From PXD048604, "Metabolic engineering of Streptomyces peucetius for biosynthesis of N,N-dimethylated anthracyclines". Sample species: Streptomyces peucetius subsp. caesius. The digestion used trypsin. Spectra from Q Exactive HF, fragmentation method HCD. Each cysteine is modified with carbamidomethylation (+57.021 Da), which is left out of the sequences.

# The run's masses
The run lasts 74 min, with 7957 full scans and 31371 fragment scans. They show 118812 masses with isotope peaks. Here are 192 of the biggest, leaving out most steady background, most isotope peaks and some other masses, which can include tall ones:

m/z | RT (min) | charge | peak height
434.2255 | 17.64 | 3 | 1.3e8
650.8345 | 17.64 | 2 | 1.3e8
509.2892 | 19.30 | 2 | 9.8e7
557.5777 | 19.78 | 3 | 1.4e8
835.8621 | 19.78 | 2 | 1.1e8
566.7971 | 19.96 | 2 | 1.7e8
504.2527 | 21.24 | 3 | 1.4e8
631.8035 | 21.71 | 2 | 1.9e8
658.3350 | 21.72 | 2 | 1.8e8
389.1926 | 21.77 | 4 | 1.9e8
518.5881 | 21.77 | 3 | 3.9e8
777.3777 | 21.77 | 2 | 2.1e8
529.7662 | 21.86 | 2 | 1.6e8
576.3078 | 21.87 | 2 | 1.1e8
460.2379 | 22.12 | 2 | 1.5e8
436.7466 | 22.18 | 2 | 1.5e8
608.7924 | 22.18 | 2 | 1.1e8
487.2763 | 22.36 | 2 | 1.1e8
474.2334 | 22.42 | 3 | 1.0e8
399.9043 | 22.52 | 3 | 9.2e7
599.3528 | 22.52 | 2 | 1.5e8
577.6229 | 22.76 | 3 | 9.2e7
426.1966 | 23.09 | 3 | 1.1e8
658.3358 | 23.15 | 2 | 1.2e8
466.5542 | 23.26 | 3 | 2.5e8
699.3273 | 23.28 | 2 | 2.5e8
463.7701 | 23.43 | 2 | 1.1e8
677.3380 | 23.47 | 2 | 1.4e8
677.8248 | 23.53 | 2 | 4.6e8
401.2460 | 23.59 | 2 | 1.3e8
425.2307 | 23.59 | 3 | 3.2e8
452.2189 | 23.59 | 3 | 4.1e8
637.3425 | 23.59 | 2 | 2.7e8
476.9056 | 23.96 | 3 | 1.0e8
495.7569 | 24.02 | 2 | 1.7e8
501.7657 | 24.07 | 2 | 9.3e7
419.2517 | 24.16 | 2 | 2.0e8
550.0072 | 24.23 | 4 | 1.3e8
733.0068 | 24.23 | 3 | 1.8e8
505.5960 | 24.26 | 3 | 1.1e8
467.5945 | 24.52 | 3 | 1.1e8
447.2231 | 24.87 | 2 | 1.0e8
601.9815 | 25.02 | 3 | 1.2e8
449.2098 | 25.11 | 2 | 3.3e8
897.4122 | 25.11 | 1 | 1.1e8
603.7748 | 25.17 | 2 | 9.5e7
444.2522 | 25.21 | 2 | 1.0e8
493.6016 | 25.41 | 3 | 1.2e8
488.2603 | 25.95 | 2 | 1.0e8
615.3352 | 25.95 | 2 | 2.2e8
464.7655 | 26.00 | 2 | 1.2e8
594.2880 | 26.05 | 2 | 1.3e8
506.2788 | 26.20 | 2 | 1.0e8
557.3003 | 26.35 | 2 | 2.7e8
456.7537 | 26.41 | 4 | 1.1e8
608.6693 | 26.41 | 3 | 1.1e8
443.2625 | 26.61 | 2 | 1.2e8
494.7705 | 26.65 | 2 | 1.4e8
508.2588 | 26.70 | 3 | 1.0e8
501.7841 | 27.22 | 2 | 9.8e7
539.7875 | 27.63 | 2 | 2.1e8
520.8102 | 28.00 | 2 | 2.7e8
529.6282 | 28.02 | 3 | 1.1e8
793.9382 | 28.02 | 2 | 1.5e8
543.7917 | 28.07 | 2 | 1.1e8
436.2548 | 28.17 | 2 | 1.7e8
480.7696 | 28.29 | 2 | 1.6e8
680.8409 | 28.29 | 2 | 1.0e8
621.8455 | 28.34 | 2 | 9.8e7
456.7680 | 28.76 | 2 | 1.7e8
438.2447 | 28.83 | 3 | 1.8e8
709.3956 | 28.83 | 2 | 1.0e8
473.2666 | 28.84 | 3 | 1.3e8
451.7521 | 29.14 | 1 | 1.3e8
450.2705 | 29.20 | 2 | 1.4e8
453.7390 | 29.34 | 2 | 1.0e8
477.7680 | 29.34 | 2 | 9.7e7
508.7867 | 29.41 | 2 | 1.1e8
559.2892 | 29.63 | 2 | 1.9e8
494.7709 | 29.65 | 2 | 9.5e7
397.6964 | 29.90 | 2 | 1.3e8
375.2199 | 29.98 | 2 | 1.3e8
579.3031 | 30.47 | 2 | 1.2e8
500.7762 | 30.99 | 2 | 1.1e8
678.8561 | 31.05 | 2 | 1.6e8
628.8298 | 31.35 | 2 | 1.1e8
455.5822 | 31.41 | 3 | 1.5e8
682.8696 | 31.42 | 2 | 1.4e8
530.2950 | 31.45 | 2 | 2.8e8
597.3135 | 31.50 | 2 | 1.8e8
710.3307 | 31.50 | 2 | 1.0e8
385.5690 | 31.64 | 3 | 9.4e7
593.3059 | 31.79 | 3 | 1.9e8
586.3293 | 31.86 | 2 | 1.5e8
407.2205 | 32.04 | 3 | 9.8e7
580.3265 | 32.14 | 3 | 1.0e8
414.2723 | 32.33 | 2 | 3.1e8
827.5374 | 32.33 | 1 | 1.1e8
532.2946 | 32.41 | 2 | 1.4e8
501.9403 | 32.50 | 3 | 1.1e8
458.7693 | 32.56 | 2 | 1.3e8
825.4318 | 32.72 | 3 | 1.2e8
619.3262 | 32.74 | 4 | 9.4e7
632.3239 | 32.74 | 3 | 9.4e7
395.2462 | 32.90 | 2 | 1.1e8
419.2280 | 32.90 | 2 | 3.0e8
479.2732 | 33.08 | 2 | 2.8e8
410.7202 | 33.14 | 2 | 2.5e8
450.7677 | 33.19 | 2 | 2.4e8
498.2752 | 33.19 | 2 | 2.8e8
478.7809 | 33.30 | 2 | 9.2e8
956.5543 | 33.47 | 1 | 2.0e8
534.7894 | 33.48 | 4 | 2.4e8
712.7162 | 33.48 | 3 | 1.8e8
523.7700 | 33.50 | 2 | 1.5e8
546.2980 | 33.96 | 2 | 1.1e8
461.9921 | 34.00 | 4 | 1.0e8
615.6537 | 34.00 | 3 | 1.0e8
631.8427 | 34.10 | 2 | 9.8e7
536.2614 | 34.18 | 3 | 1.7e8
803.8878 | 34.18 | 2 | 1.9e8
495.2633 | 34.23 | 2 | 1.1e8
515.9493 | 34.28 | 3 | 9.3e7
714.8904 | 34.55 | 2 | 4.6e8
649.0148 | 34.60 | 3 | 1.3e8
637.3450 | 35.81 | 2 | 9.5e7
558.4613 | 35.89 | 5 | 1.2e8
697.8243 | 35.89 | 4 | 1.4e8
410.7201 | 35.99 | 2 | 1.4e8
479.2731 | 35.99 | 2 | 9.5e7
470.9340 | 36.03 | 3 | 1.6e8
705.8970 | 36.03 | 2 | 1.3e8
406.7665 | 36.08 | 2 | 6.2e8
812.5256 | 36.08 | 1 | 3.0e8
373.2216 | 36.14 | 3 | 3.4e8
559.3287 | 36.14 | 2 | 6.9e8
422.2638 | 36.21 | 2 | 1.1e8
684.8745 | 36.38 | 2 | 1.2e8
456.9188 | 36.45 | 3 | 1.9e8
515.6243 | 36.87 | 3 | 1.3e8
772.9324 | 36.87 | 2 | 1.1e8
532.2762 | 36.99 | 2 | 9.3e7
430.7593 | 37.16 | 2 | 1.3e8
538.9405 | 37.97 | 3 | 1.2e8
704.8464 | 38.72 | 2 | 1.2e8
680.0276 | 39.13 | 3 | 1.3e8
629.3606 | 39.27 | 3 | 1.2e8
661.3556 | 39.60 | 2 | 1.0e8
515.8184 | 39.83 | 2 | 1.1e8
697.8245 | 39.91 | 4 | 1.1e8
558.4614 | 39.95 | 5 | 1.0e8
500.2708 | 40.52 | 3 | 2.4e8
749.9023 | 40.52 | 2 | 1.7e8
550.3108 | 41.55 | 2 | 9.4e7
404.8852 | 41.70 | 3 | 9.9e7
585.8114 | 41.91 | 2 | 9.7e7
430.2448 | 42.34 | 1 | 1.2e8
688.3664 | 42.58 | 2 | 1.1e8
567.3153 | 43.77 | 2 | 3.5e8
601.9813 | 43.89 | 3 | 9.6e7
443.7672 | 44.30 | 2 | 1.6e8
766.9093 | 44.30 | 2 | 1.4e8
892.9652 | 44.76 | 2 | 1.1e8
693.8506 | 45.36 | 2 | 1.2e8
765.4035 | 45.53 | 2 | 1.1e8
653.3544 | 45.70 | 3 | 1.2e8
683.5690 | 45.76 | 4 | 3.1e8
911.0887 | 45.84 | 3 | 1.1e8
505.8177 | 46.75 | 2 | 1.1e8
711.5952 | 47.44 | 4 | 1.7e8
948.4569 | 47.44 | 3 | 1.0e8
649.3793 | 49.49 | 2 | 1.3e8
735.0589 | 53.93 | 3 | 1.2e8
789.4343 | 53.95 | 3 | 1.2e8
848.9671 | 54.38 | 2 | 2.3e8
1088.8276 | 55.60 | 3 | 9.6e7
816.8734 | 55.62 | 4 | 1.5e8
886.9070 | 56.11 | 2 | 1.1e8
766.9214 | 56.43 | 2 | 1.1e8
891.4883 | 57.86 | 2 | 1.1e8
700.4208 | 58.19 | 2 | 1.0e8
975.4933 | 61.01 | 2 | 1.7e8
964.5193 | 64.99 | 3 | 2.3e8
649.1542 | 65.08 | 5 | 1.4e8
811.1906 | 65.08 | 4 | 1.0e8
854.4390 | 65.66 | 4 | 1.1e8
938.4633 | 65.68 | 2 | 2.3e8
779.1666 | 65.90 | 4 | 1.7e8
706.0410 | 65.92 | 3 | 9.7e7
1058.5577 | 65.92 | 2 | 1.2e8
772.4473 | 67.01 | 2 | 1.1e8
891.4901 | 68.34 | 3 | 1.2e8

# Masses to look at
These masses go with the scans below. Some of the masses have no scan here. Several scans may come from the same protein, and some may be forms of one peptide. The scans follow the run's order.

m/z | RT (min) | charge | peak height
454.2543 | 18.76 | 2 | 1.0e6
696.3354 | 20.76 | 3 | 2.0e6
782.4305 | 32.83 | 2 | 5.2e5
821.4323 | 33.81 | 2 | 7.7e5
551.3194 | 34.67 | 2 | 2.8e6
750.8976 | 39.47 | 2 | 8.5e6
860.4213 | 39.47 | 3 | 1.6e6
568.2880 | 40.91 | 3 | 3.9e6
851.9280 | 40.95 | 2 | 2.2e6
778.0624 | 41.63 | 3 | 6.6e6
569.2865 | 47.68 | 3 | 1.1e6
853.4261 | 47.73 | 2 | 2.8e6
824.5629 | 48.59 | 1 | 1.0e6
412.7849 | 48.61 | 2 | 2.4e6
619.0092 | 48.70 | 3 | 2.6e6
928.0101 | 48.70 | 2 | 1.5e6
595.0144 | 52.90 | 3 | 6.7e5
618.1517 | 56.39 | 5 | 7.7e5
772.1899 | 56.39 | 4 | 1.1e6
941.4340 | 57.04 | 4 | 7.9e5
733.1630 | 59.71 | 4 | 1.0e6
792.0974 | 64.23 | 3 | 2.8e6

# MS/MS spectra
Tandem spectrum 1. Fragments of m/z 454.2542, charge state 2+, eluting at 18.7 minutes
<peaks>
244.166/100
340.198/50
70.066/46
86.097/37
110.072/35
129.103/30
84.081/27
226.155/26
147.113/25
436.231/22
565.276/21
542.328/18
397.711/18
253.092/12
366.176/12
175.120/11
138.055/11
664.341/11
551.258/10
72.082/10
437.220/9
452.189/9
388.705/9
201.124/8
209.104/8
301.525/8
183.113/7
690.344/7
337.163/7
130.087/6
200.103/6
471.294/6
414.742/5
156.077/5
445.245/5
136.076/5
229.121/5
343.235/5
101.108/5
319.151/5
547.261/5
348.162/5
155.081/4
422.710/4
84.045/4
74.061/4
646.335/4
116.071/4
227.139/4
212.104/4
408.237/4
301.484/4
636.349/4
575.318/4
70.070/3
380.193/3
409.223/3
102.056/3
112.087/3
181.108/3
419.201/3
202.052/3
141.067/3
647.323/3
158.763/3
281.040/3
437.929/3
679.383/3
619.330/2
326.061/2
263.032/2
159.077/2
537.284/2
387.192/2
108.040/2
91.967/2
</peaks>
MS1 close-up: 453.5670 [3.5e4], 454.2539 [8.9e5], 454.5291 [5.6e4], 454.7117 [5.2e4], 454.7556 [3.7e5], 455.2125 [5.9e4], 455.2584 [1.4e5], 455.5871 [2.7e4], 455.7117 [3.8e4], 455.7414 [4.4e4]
Candidate sequences:
#1 LDHAQVPK, 99%
Assigned peaks: [(70.066, "immonium P"), (72.082, "immonium V"), (84.045, "immonium Q-NH3"), (84.081, "immonium K-NH3"), (86.097, "immonium L/I"), (101.108, "immonium K"), (110.072, "immonium H"), (129.103, "y(1)-H2O"), (130.087, "y(1)-NH3"), (147.113, "y(1)"), (181.108, "int HA-CO"), (200.103, "int AQ"), (201.124, "a(2)"), (209.104, "int HA"), (226.155, "y(2)-H2O"), (227.139, "y(2)-NH3"), (229.121, "b(2)"), (244.166, "y(2)"), (253.092, "int DH"), (337.163, "int HAQ"), (340.198, "y(6)++"), (343.235, "y(3)"), (348.162, "b(3)-H2O"), (366.176, "b(3)"), (388.705, "y(7)-H2O++"), (397.711, "y(7)++"), (419.201, "b(4)-H2O"), (436.231, "int HAQV"), (437.220, "b(4)"), (445.245, "prec-H2O++"), (452.189, "int DHAQ"), (471.294, "y(4)"), (542.328, "y(5)"), (547.261, "b(5)-H2O"), (565.276, "b(5)"), (636.349, "a(6)"), (646.335, "b(6)-H2O"), (647.323, "b(6)-NH3"), (664.341, "b(6)"), (679.383, "y(6)")]

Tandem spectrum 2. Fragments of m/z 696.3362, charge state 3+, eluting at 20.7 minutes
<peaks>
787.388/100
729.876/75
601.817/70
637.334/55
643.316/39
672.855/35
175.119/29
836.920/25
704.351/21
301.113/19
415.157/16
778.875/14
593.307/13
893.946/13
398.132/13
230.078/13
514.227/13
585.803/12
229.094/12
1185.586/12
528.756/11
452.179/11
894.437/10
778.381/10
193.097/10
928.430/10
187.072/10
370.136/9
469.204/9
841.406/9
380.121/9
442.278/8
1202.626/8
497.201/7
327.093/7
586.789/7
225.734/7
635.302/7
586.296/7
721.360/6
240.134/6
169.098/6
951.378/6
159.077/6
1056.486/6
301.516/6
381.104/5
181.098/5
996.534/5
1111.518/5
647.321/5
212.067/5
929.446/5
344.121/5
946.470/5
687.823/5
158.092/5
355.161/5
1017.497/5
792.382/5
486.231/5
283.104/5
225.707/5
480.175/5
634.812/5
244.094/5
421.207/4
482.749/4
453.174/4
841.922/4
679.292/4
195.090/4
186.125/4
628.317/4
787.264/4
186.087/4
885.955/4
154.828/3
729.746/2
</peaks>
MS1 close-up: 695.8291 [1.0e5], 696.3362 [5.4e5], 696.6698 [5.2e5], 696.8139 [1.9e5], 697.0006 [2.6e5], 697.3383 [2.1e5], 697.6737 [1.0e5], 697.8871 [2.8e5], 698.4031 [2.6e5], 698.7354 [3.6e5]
Candidate sequences: unidentified

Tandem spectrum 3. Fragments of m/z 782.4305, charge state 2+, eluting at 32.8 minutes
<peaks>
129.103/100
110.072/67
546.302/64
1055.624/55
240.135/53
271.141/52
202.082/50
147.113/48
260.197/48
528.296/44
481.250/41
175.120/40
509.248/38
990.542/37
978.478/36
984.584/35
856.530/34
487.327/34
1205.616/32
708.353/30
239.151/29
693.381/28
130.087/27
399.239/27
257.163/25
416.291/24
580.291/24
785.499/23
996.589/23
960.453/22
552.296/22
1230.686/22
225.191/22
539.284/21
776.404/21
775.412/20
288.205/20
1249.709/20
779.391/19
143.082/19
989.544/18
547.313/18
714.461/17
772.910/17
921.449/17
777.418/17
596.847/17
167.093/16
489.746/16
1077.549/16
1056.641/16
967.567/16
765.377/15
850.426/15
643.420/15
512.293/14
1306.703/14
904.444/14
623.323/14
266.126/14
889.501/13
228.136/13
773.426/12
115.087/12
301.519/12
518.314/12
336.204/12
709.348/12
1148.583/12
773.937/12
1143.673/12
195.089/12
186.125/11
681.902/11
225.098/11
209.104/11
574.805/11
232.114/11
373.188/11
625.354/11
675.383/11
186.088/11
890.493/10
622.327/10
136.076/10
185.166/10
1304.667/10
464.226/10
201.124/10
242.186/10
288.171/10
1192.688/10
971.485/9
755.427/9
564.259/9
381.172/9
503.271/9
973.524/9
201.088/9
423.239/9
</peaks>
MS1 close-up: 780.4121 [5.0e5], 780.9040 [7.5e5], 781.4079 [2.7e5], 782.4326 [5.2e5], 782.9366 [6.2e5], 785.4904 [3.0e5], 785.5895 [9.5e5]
Candidate sequences:
#1 SNIGHAQAAAGVAGVIK, 90%
Assigned peaks: [(110.072, "immonium H"), (115.087, "int AA-CO"), (129.103, "y(1)-H2O"), (130.087, "y(1)-NH3"), (143.082, "int AA"), (147.113, "y(1)"), (167.093, "int GH-CO"), (195.089, "int GH"), (202.082, "b(2)"), (209.104, "int HA"), (228.136, "int NI"), (242.186, "y(2)-H2O"), (260.197, "y(2)"), (266.126, "int GHA"), (271.141, "int AQA"), (416.291, "y(4)"), (487.327, "y(5)"), (489.746, "b(11)++"), (509.248, "b(5)"), (539.284, "b(12)++"), (552.296, "a(6)"), (574.805, "b(13)++"), (580.291, "b(6)"), (596.847, "y(13)++"), (625.354, "y(14)++"), (643.420, "y(7)"), (681.902, "y(15)++"), (708.353, "b(7)"), (714.461, "y(8)"), (773.426, "prec-H2O++"), (773.937, "prec-NH3++"), (779.391, "b(8)"), (785.499, "y(9)"), (850.426, "b(9)"), (856.530, "y(10)"), (904.444, "b(10)-NH3"), (921.449, "b(10)"), (960.453, "b(11)-H2O"), (967.567, "y(11)-NH3"), (978.478, "b(11)"), (984.584, "y(11)"), (1055.624, "y(12)"), (1077.549, "b(12)"), (1148.583, "b(13)"), (1192.688, "y(13)"), (1205.616, "b(14)"), (1249.709, "y(14)"), (1304.667, "b(15)")]

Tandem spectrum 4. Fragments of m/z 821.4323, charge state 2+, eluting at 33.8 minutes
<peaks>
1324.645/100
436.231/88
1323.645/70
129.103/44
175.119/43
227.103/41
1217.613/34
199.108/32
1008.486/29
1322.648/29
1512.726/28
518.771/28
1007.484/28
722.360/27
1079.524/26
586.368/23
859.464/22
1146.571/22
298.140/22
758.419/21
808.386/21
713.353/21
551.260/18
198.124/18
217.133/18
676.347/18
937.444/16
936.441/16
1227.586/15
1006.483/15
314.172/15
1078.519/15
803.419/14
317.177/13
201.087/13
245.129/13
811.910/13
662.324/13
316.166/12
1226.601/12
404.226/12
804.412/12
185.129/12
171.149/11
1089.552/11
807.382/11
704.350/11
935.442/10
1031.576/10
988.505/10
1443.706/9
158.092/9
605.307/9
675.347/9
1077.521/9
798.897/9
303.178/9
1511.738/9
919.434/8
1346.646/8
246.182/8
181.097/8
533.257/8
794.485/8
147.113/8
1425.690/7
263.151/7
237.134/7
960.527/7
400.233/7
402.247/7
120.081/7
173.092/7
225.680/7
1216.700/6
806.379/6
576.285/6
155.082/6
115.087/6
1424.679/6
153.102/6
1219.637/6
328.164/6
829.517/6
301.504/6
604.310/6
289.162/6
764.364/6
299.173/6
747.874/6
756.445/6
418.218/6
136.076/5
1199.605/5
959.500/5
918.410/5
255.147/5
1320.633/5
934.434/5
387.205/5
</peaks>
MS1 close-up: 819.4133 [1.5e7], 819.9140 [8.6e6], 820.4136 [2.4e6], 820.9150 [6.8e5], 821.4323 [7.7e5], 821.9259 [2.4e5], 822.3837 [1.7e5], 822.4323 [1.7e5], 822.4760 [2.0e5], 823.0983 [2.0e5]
Candidate sequences:
#1 VVPEAGTETGDALVQR, 99%
Assigned peaks: [(158.092, "y(1)-NH3"), (171.149, "a(2)"), (175.119, "y(1)"), (303.178, "y(2)"), (402.247, "y(3)"), (586.368, "y(5)"), (713.353, "y(14)-H2O++"), (722.360, "y(14)++"), (758.419, "y(7)"), (859.464, "y(8)"), (988.505, "y(9)"), (1089.552, "y(10)"), (1146.571, "y(11)"), (1199.605, "y(12)-H2O"), (1217.613, "y(12)"), (1346.646, "y(13)"), (1425.690, "y(14)-H2O"), (1443.706, "y(14)")]

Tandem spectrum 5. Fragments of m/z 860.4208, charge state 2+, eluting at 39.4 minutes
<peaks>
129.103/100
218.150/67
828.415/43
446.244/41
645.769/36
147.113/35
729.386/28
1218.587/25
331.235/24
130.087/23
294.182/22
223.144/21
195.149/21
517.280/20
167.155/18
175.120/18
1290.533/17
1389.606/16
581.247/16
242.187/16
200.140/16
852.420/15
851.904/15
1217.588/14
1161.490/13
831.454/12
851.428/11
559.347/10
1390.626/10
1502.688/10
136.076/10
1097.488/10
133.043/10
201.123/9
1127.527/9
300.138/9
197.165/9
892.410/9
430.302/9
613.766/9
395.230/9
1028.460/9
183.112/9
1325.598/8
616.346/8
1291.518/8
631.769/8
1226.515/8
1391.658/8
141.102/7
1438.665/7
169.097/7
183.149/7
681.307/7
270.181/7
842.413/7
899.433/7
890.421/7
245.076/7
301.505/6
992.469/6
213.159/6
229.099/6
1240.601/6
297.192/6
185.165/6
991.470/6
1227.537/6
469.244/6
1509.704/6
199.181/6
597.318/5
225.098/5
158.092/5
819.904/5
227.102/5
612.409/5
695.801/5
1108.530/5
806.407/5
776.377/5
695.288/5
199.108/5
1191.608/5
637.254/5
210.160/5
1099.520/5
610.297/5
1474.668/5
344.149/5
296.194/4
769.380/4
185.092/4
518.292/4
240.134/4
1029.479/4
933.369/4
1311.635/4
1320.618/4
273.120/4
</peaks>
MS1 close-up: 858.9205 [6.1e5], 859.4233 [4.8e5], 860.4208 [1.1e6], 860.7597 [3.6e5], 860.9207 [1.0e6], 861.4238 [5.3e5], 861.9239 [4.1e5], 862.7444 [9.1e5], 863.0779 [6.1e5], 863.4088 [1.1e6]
Candidate sequences:
#1 M[+15.9949]N[+0.9840]GIDRNDLDEVIAK, 99%
Assigned peaks: [(129.103, "y(1)-H2O"), (130.087, "y(1)-NH3"), (147.113, "y(1)"), (200.140, "y(2)-H2O"), (201.123, "y(2)-NH3"), (218.150, "y(2)"), (331.235, "y(3)"), (344.149, "int DLD"), (430.302, "y(4)"), (559.347, "y(5)"), (581.247, "b(10)++"), (637.254, "b(11)-NH3++"), (645.769, "b(11)++"), (729.386, "y(13)++"), (828.415, "prec-CH4SO++"), (851.904, "prec-NH3++"), (933.369, "b(8)"), (1028.460, "b(9)-H2O"), (1097.488, "b(10)-CH4SO"), (1161.490, "b(10)"), (1290.533, "b(11)"), (1325.598, "b(12)-CH4SO"), (1389.606, "b(12)"), (1502.688, "b(13)")]

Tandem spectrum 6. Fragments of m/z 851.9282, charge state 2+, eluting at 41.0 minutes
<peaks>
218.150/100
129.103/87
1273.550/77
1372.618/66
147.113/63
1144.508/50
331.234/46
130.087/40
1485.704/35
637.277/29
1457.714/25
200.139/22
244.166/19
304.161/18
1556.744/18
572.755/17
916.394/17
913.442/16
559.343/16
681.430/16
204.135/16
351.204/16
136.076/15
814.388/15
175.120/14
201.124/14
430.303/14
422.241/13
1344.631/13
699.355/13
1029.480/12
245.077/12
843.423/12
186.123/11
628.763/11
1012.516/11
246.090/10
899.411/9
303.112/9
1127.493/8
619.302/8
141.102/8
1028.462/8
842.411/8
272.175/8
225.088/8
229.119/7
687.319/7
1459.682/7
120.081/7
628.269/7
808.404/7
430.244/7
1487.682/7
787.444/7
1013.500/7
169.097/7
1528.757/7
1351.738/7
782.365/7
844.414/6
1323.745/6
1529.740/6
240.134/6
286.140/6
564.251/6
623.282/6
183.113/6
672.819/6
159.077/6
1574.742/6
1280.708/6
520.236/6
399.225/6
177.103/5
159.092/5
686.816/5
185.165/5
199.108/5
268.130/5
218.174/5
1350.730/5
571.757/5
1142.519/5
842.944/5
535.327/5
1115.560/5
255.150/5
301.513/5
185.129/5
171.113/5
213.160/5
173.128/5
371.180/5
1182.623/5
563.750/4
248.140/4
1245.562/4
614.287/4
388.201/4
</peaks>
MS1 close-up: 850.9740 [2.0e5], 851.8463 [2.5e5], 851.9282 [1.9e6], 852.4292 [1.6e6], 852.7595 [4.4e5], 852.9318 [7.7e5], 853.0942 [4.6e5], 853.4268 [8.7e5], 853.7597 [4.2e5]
Compared with scan 5, this peptide measures about 16.99 Da lighter. Shared peaks include that scan's y(1), y(2), y(3), y(4) and y(5). Moved by the same mass, divided by the ion's charge: scan 5's b(8) to 916.394, b(10) to 1144.508, b(10)++ to 572.755, b(11) to 1273.550, b(11)++ to 637.277.
Candidate sequences:
#1 MNGIDRNDLDEVIAK, 99%
Assigned peaks: [(129.103, "y(1)-H2O"), (130.087, "y(1)-NH3"), (147.113, "y(1)"), (171.113, "int GI"), (185.129, "int IA"), (185.165, "int VI-CO"), (200.139, "y(2)-H2O"), (201.124, "y(2)-NH3"), (213.160, "int VI"), (218.150, "y(2)"), (229.119, "int ID"), (245.077, "int DE"), (246.090, "b(2)"), (286.140, "int GID"), (303.112, "b(3)"), (331.234, "y(3)"), (430.303, "y(4)"), (559.343, "y(5)"), (563.750, "b(10)-H2O++"), (564.251, "b(10)-H2O++ isotope"), (572.755, "b(10)++"), (628.269, "b(11)-H2O++"), (628.763, "b(11)-NH3++"), (637.277, "b(11)++"), (686.816, "b(12)++"), (687.319, "b(6)"), (916.394, "b(8)"), (1029.480, "b(9)"), (1144.508, "b(10)"), (1245.562, "a(11)"), (1273.550, "b(11)"), (1344.631, "a(12)"), (1372.618, "b(12)"), (1457.714, "a(13)"), (1485.704, "b(13)"), (1556.744, "b(14)")]

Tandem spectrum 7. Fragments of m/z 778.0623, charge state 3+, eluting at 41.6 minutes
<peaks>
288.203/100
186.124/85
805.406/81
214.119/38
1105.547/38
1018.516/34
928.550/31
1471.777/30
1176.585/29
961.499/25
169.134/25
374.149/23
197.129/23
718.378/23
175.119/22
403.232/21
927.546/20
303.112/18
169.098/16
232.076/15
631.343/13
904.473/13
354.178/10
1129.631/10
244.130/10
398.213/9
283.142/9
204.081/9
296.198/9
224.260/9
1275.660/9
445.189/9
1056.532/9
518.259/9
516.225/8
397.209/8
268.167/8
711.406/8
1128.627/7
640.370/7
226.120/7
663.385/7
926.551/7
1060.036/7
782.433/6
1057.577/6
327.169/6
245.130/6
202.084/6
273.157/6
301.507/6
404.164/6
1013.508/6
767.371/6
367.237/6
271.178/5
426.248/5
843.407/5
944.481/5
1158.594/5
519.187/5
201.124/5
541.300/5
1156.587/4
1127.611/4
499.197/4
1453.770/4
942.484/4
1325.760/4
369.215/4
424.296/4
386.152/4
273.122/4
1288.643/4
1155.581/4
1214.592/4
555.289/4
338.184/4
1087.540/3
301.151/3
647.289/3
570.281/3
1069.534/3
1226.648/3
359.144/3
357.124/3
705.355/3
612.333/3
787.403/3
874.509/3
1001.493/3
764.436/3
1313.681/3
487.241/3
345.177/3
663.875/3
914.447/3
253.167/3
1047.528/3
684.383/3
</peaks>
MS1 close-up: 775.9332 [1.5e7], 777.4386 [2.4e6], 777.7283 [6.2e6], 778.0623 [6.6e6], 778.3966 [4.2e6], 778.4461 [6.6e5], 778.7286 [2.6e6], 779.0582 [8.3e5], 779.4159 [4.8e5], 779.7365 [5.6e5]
Candidate sequences:
#1 NVCAATDKPVVASGGVSSLDDLR isolated at M+1, 99%
Assigned peaks: [(169.134, "int PV-CO"), (175.119, "y(1)"), (186.124, "a(2)"), (197.129, "int PV"), (201.124, "int SL"), (202.084, "int SGG"), (204.081, "int CA-CO"), (214.119, "b(2)"), (232.076, "int CA"), (244.130, "int DK"), (271.178, "y(2)-NH3"), (273.122, "int ASGG"), (288.203, "y(2)"), (296.198, "int PVV"), (301.151, "int SGGV"), (303.112, "int CAA"), (327.169, "int TDK-H2O"), (345.177, "int TDK"), (357.124, "b(3)-NH3"), (367.237, "int PVVA"), (374.149, "b(3)"), (403.232, "y(3)"), (445.189, "b(4)"), (499.197, "b(5)-NH3"), (516.225, "b(5)"), (518.259, "y(4)"), (631.343, "y(5)"), (705.355, "b(15)-H2O++"), (718.378, "y(6)"), (787.403, "y(7)-H2O"), (805.406, "y(7)"), (904.473, "y(8)"), (944.481, "y(9)-NH3"), (961.499, "y(9)"), (1001.493, "y(10)-NH3"), (1018.516, "y(10)"), (1087.540, "y(11)-H2O"), (1105.547, "y(11)"), (1155.581, "b(11)"), (1156.587, "b(11) isotope"), (1176.585, "y(12)"), (1275.660, "y(13)"), (1453.770, "y(15)-H2O"), (1471.777, "y(15)")]

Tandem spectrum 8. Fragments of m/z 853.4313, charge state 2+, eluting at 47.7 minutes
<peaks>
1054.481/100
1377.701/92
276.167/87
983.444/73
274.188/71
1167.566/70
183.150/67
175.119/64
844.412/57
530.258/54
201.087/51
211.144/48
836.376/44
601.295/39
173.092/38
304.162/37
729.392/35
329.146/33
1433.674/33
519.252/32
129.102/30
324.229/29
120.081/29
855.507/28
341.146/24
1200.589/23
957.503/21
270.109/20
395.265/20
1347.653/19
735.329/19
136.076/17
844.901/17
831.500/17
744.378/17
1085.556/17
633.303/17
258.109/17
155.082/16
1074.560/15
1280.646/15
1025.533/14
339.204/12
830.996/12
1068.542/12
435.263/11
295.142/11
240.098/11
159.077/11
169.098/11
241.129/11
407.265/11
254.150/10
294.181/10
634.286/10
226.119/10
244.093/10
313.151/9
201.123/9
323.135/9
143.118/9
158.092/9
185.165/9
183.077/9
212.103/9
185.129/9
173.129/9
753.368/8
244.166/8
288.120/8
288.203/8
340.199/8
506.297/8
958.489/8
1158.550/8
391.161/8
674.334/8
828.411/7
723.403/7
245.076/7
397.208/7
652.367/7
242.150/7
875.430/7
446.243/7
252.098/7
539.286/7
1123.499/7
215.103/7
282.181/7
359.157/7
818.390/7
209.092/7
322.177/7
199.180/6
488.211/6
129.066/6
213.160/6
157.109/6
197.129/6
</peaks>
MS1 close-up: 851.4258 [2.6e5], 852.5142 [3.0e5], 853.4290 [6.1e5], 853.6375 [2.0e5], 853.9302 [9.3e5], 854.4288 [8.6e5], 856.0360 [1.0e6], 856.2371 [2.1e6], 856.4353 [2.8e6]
Candidate sequences:
#1 AEQPILAFTTDQDTR, 90%
Assigned peaks: [(120.081, "immonium F"), (157.109, "y(1)-H2O"), (158.092, "y(1)-NH3"), (173.092, "a(2)"), (175.119, "y(1)"), (183.077, "b(2)-H2O"), (183.150, "int PI-CO"), (185.129, "int LA"), (201.087, "b(2)"), (211.144, "int PI"), (226.119, "int QP"), (240.098, "int EQ-H2O"), (244.093, "int DQ"), (258.109, "int EQ"), (276.167, "y(2)"), (324.229, "int PIL"), (329.146, "b(3)"), (339.204, "int QPI"), (395.265, "int PILA"), (519.252, "y(4)"), (539.286, "b(5)"), (634.286, "y(5)"), (652.367, "b(6)"), (723.403, "b(7)"), (735.329, "y(6)"), (744.378, "y(13)-H2O++"), (836.376, "y(7)"), (844.412, "prec-H2O++"), (983.444, "y(8)"), (1054.481, "y(9)"), (1167.566, "y(10)"), (1280.646, "y(11)"), (1377.701, "y(12)")]

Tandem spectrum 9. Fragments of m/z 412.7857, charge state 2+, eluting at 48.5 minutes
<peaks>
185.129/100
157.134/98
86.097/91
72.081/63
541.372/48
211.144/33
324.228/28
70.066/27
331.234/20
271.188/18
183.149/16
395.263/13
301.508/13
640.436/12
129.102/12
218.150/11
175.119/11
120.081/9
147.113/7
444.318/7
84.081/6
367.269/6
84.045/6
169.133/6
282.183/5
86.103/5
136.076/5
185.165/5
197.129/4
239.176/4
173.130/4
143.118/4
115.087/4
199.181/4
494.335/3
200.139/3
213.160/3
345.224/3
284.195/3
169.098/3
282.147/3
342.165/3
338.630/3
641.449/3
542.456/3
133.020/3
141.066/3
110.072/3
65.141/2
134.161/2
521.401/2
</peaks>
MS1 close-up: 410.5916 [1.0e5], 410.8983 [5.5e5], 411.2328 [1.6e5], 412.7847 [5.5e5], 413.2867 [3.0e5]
Candidate sequences:
#1 ALVPLLAK, 90%
Assigned peaks: [(70.066, "immonium P"), (72.081, "immonium V"), (84.081, "immonium K-NH3"), (86.097, "immonium L/I"), (129.102, "y(1)-H2O"), (147.113, "y(1)"), (157.134, "a(2)"), (169.133, "int VP-CO"), (183.149, "int PL-CO"), (185.129, "b(2)"), (185.165, "int LV-CO"), (197.129, "int VP"), (200.139, "y(2)-H2O"), (211.144, "int PL"), (213.160, "int LV"), (218.150, "y(2)"), (271.188, "y(5)++"), (284.195, "b(3)"), (324.228, "int PLL"), (331.234, "y(3)"), (395.263, "int PLLA"), (444.318, "y(4)"), (494.335, "b(5)"), (541.372, "y(5)"), (640.436, "y(6)")]

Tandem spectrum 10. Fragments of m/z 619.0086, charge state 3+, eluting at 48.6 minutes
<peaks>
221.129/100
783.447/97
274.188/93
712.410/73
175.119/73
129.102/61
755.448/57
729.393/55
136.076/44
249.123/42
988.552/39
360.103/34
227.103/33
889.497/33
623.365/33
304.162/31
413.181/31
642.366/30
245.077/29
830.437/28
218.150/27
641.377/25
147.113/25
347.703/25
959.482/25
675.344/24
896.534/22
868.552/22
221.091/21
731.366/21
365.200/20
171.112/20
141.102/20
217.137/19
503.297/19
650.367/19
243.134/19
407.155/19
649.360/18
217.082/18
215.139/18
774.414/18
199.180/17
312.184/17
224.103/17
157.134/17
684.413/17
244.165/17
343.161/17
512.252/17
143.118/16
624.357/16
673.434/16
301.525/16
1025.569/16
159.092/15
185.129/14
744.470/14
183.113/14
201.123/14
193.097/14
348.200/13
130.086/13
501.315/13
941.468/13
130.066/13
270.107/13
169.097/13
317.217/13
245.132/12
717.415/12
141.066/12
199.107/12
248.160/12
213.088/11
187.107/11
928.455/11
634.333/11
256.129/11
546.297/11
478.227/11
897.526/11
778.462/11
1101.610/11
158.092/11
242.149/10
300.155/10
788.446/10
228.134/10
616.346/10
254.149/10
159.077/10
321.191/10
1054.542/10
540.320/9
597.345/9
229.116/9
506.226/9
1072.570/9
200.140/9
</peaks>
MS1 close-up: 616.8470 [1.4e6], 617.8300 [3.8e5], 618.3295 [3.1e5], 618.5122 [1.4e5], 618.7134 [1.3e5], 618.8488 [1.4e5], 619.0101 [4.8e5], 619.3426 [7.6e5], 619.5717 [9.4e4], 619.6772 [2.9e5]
Candidate sequences:
#1 RVNLGTAALETPEWVAK, 99%
Assigned peaks: [(129.102, "y(1)-H2O"), (130.086, "y(1)-NH3"), (147.113, "y(1)"), (159.092, "immonium W"), (200.140, "y(2)-H2O"), (201.123, "y(2)-NH3"), (218.150, "y(2)"), (312.184, "b(6)-H2O++"), (317.217, "y(3)"), (321.191, "b(6)++"), (347.703, "b(7)-H2O++"), (348.200, "b(7)-NH3++"), (365.200, "y(6)++"), (413.181, "int PEW"), (503.297, "y(4)"), (512.252, "int PEWV"), (540.320, "b(5)"), (623.365, "b(6)-H2O"), (641.377, "b(6)"), (684.413, "a(7)"), (712.410, "b(7)"), (729.393, "y(6)"), (755.448, "a(8)"), (783.447, "b(8)"), (830.437, "y(7)"), (896.534, "b(9)"), (941.468, "y(8)-H2O"), (959.482, "y(8)"), (1025.569, "b(10)"), (1072.570, "y(9)")]

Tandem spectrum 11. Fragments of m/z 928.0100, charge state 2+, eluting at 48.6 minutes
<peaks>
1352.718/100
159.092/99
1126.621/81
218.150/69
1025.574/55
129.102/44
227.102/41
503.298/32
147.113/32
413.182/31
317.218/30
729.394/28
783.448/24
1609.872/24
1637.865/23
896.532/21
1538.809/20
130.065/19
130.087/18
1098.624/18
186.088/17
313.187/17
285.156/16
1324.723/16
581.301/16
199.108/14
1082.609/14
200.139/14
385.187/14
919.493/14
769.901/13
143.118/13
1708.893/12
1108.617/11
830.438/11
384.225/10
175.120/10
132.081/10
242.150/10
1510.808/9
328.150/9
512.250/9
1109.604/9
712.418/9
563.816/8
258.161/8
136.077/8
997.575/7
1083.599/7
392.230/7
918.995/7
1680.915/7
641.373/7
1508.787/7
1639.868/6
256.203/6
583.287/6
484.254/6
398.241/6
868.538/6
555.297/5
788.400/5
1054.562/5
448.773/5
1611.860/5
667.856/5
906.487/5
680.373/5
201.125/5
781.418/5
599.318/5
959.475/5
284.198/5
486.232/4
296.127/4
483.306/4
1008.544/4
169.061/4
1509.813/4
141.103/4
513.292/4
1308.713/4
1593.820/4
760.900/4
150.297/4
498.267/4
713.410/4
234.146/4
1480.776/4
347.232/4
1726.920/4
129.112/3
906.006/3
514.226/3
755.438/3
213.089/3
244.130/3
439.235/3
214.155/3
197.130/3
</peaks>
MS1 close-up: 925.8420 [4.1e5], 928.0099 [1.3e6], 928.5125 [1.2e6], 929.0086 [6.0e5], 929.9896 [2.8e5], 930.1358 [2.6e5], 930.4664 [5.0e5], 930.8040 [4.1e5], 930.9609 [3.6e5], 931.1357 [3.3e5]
The same neutral mass as scan 10, in a different charge state and at about the same time. Recurring here: scan 10's b(9), b(10), y(1), y(2), y(3), y(4), y(6) and y(7).
Candidate sequences:
#1 RVNLGTAALETPEWVAK, 99%
Assigned peaks: [(129.102, "y(1)-H2O"), (129.112, "a(1)"), (130.087, "y(1)-NH3"), (147.113, "y(1)"), (159.092, "immonium W"), (199.108, "int TP"), (200.139, "y(2)-H2O"), (201.125, "y(2)-NH3"), (218.150, "y(2)"), (227.102, "int PE"), (244.130, "int TAA"), (285.156, "int NLG"), (317.218, "y(3)"), (328.150, "int ETP"), (384.225, "int VNLG"), (392.230, "b(8)++"), (413.182, "int PEW"), (448.773, "b(9)++"), (483.306, "b(4)"), (486.232, "int EWVA"), (503.298, "y(4)"), (512.250, "int PEWV"), (513.292, "b(10)++"), (555.297, "b(11)-NH3++"), (563.816, "b(11)++"), (583.287, "int PEWVA"), (641.373, "b(6)"), (667.856, "b(13)-H2O++"), (729.394, "y(6)"), (760.900, "b(14)-H2O++"), (769.901, "b(14)++"), (783.448, "b(8)"), (830.438, "y(7)"), (868.538, "a(9)"), (896.532, "b(9)"), (918.995, "prec-H2O++"), (919.493, "prec-NH3++"), (997.575, "a(10)"), (1008.544, "b(10)-NH3"), (1025.574, "b(10)"), (1054.562, "y(9)-H2O"), (1098.624, "a(11)"), (1108.617, "b(11)-H2O"), (1109.604, "b(11)-NH3"), (1126.621, "b(11)"), (1324.723, "a(13)"), (1352.718, "b(13)"), (1510.808, "a(14)"), (1538.809, "b(14)"), (1609.872, "a(15)"), (1637.865, "b(15)"), (1680.915, "a(16)"), (1708.893, "b(16)")]

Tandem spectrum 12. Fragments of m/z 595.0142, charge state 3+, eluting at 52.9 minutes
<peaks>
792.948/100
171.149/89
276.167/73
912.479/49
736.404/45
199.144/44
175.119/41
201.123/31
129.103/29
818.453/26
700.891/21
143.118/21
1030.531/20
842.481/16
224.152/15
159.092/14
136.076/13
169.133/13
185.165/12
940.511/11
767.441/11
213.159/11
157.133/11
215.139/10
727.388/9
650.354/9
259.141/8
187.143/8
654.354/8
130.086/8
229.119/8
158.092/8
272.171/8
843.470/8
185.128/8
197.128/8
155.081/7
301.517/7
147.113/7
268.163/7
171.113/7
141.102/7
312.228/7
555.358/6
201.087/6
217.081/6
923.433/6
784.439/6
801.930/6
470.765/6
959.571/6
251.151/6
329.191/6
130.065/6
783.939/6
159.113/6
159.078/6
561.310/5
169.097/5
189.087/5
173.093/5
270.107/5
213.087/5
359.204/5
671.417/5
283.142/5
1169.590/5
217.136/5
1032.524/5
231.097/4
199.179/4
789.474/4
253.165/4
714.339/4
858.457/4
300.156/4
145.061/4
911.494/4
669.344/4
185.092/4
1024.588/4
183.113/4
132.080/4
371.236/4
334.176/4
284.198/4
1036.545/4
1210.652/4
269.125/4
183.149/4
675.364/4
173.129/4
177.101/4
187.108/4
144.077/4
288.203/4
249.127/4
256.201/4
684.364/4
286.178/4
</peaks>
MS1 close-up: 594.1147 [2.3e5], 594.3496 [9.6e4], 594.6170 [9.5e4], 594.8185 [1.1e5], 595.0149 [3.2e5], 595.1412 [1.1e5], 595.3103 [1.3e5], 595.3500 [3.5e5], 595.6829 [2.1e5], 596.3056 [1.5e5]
Candidate sequences:
#1 VVLATIRPDGSLWVTR, 99%
Assigned peaks: [(145.061, "int GS"), (155.081, "int AT-H2O"), (157.133, "int LA-CO"), (158.092, "y(1)-NH3"), (159.092, "immonium W"), (171.149, "a(2)"), (173.093, "int AT"), (173.129, "int SL-CO"), (175.119, "y(1)"), (183.113, "int SL-H2O"), (185.092, "int PD-CO"), (185.128, "int LA"), (185.165, "int VL-CO"), (187.143, "int TI-CO"), (197.128, "int TI-H2O"), (199.144, "b(2)"), (201.123, "int SL"), (213.087, "int PD"), (213.159, "int VL"), (215.139, "int TI"), (259.141, "y(2)-NH3"), (270.107, "int PDG"), (276.167, "y(2)"), (284.198, "int VLA"), (286.178, "int LAT"), (312.228, "b(3)"), (329.191, "y(5)-NH3++"), (561.310, "y(4)"), (700.891, "y(12)++"), (736.404, "y(13)++"), (783.939, "y(14)-H2O++"), (784.439, "y(14)-NH3++"), (792.948, "y(14)++"), (818.453, "y(7)"), (842.481, "y(15)++"), (1030.531, "y(9)")]

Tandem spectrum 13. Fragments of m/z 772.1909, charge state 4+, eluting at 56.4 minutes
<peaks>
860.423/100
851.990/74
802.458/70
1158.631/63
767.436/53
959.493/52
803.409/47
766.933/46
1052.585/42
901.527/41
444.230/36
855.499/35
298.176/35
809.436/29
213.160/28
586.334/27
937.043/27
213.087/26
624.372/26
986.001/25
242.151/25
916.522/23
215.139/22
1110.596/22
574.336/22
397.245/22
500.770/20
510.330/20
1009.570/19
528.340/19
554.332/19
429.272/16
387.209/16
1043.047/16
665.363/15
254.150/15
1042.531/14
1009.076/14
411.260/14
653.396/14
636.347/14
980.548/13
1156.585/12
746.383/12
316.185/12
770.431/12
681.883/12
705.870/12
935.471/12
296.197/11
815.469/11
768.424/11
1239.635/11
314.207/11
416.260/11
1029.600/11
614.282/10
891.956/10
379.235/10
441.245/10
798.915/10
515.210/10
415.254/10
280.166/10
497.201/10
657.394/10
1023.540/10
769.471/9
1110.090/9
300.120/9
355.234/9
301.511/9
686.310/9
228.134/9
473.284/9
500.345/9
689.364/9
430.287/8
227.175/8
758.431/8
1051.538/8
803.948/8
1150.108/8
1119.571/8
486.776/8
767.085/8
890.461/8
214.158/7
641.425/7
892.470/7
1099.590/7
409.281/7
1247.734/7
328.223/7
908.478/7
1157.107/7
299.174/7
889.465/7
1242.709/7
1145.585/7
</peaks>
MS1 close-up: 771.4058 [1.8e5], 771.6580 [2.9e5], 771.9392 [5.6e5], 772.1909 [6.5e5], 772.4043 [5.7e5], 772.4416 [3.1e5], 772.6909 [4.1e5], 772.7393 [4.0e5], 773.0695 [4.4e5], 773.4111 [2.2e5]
Candidate sequences:
#1 VLTTLLQPDSGSAVVAGIDVLKHPNEVRR isolated at M+1, 99%
Assigned peaks: [(213.160, "b(2)"), (228.134, "int VAG"), (242.151, "int AGI"), (280.166, "y(4)++"), (296.197, "b(3)-H2O"), (298.176, "int LTT-H2O"), (300.120, "int PDS"), (314.207, "b(3)"), (316.185, "int LTT"), (328.223, "int TLL"), (355.234, "int LLQ"), (397.245, "b(4)-H2O"), (415.254, "b(4)"), (429.272, "int LTTL"), (430.287, "y(3)"), (500.345, "a(5)"), (510.330, "b(5)-H2O"), (515.210, "int PDSGSA"), (528.340, "b(5)"), (624.372, "y(10)++"), (641.425, "b(6)"), (681.883, "y(11)++"), (758.431, "y(13)-NH3++"), (766.933, "y(13)++"), (767.436, "prec-H2O++++"), (769.471, "b(7)"), (770.431, "y(6)"), (802.458, "y(14)++"), (851.990, "y(15)++"), (889.465, "y(7)-H2O"), (890.461, "y(7)-NH3"), (901.527, "y(16)++"), (937.043, "y(17)++"), (980.548, "y(18)++"), (1009.076, "y(19)++"), (1009.570, "y(19)++ isotope"), (1052.585, "y(20)++"), (1110.090, "y(21)++"), (1110.596, "y(21)++ isotope"), (1150.108, "y(22)-NH3++"), (1158.631, "y(22)++"), (1247.734, "y(10)")]

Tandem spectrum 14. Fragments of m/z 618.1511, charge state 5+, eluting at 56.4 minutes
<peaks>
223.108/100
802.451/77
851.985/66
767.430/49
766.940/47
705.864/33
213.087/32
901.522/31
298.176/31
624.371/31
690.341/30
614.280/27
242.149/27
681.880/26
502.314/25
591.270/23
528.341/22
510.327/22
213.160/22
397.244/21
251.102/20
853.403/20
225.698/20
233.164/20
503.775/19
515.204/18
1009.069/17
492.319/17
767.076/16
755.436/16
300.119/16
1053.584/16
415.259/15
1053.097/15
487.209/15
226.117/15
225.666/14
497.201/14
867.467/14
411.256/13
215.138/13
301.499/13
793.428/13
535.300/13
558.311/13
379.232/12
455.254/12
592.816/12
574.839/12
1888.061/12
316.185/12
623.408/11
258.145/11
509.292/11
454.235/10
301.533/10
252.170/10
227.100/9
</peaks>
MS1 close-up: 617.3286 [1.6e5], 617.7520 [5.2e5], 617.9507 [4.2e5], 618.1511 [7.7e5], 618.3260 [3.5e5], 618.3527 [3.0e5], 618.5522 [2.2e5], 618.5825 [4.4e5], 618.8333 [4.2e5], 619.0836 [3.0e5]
Candidate sequences:
#1 VLTTLLQPDSGSAVVAGIDVLKHPNEVRR isolated at M+2, 90%
Assigned peaks: [(213.160, "b(2)"), (242.149, "int AGI"), (258.145, "int SAV"), (298.176, "int LTT-H2O"), (300.119, "int PDS"), (316.185, "int LTT"), (397.244, "b(4)-H2O"), (415.259, "b(4)"), (509.292, "y(8)-H2O++"), (510.327, "b(5)-H2O"), (528.341, "b(5)"), (535.300, "y(14)+++"), (574.839, "y(9)++"), (623.408, "b(6)-H2O"), (624.371, "y(10)++"), (681.880, "y(11)++"), (766.940, "y(13)++"), (802.451, "y(14)++"), (851.985, "y(15)++"), (901.522, "y(16)++"), (1009.069, "y(19)++")]

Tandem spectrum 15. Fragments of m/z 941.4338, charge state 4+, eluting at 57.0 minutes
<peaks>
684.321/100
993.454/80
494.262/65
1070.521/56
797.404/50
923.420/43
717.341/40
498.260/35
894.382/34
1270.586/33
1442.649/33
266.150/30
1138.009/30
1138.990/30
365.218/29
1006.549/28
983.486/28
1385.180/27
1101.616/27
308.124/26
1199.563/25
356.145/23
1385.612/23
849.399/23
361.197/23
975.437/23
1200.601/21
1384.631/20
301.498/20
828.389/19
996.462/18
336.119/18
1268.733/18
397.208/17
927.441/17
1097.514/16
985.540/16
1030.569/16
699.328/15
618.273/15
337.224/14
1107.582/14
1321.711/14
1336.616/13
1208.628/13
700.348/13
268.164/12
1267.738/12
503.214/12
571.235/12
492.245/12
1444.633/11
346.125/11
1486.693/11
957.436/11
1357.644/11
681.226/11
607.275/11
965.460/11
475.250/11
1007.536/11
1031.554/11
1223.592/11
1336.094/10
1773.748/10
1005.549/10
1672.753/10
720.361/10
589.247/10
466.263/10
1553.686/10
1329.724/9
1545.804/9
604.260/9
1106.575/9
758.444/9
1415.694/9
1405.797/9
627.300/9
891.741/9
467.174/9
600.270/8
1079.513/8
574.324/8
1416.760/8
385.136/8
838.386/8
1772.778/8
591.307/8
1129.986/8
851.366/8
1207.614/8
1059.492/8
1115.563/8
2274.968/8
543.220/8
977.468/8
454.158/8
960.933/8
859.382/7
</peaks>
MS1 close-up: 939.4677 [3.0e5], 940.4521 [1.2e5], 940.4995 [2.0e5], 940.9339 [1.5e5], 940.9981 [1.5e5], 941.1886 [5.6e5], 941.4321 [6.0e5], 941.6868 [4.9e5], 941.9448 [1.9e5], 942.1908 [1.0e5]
Candidate sequences:
#1 FEKSDGTEVPPAVEPEEFTTQGDAESWIGEHWR isolated at M+2, 99%
Assigned peaks: [(266.150, "int PPA"), (268.164, "int PAV"), (356.145, "int EPE"), (361.197, "y(2)"), (365.218, "int VPPA"), (397.208, "int PAVE"), (492.245, "b(4)"), (494.262, "int PPAVE"), (498.260, "y(3)"), (503.214, "int PEEF"), (604.260, "int PEEFT"), (607.275, "b(5)"), (627.300, "y(4)"), (684.321, "y(5)"), (797.404, "y(6)"), (894.382, "b(8)"), (923.420, "y(24)+++"), (965.460, "y(7)-H2O"), (975.437, "b(9)-H2O"), (983.486, "y(7)"), (993.454, "b(9)"), (1070.521, "y(8)"), (1138.009, "y(19)++"), (1199.563, "y(9)"), (1270.586, "y(10)"), (1336.094, "y(23)++"), (1357.644, "b(13)"), (1384.631, "y(24)++"), (1385.612, "y(11)"), (1442.649, "y(12)"), (1486.693, "b(14)"), (1553.686, "y(13)-NH3"), (1772.778, "y(15)"), (2274.968, "y(19)")]

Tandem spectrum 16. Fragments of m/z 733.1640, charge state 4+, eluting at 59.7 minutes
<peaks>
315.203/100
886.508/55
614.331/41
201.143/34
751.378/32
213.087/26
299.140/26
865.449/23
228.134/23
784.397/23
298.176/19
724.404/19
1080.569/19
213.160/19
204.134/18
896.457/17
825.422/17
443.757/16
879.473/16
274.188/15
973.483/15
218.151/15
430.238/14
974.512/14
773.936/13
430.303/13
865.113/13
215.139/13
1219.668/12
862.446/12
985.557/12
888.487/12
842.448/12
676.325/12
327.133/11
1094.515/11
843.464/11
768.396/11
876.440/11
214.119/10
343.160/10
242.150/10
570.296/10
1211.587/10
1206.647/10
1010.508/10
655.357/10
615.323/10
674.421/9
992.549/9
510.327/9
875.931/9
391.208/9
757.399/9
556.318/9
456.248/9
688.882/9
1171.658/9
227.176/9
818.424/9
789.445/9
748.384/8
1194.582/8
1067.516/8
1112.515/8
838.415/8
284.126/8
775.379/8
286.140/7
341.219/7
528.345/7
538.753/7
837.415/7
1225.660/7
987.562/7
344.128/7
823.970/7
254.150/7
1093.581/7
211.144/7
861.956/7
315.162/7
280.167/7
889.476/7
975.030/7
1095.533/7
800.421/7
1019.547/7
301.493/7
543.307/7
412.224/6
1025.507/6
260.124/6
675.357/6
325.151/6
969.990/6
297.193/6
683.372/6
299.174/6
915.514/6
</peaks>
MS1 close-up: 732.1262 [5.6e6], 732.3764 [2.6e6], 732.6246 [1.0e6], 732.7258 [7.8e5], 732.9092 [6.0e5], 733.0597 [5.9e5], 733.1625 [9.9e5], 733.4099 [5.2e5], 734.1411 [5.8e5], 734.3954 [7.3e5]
Candidate sequences:
#1 VLTTLLQPDSGSAVVAGIDVLKHPNEVR isolated at M+1, 90%
Assigned peaks: [(213.160, "b(2)"), (274.188, "y(2)"), (510.327, "b(5)-H2O"), (528.345, "b(5)"), (614.331, "y(5)"), (688.882, "y(12)++"), (724.404, "y(13)++"), (751.378, "y(6)"), (773.936, "y(14)++"), (862.446, "y(7)-NH3"), (879.473, "y(7)"), (992.549, "y(8)"), (1080.569, "y(21)++"), (1206.647, "y(10)")]

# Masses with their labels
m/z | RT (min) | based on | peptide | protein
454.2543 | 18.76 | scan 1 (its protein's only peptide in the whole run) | LDHAQVPK | Isoprenyl transferase (A0ABY6IIB6) (rests on one peptide)
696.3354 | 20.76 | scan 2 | no label | -
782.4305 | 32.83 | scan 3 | SNIGHAQAAAGVAGVIK | -
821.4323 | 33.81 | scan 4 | VVPEAGTETGDALVQR | -
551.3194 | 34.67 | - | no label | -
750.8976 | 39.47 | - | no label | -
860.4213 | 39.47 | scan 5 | M[+15.9949]N[+0.9840]GIDRNDLDEVIAK | -
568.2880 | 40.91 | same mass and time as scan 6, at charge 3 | MNGIDRNDLDEVIAK | -
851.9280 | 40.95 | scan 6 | MNGIDRNDLDEVIAK | -
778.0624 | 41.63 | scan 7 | NVCAATDKPVVASGGVSSLDDLR isolated at M+1 | priA
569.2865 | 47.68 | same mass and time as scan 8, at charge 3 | AEQPILAFTTDQDTR | -
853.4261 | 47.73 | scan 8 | AEQPILAFTTDQDTR | -
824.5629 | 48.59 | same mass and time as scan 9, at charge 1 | ALVPLLAK | -
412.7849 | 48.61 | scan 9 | ALVPLLAK | -
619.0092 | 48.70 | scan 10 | RVNLGTAALETPEWVAK | priA
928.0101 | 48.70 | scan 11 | RVNLGTAALETPEWVAK | priA
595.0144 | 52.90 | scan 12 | VVLATIRPDGSLWVTR | -
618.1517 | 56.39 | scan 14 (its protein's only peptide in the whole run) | VLTTLLQPDSGSAVVAGIDVLKHPNEVRR isolated at M+2 | ATP-binding cassette domain-containing protein (A0ABY6IB39) (rests on one peptide)
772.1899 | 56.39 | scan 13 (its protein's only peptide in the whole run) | VLTTLLQPDSGSAVVAGIDVLKHPNEVRR isolated at M+1 | ATP-binding cassette domain-containing protein (A0ABY6IB39) (rests on one peptide)
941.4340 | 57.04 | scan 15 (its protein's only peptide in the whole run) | FEKSDGTEVPPAVEPEEFTTQGDAESWIGEHWR isolated at M+2 | Mtc1 family protein (A0ABY6I4N8) (rests on one peptide)
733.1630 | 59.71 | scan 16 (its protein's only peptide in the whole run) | VLTTLLQPDSGSAVVAGIDVLKHPNEVR isolated at M+1 | ATP-binding cassette domain-containing protein (A0ABY6IB39) (rests on one peptide)
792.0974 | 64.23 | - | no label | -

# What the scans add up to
- Scans 7, 10 and 11: 2 peptides of Phosphoribosyl isomerase A (priA, A0ABY6I3N4). These scans cover residues 100-116 and 184-206 of its 241 residues.
- Scans 13, 14 and 16: 2 peptides of ATP-binding cassette domain-containing protein (OGH68_23205, A0ABY6IB39). These scans cover residues 49-77 of its 337 residues.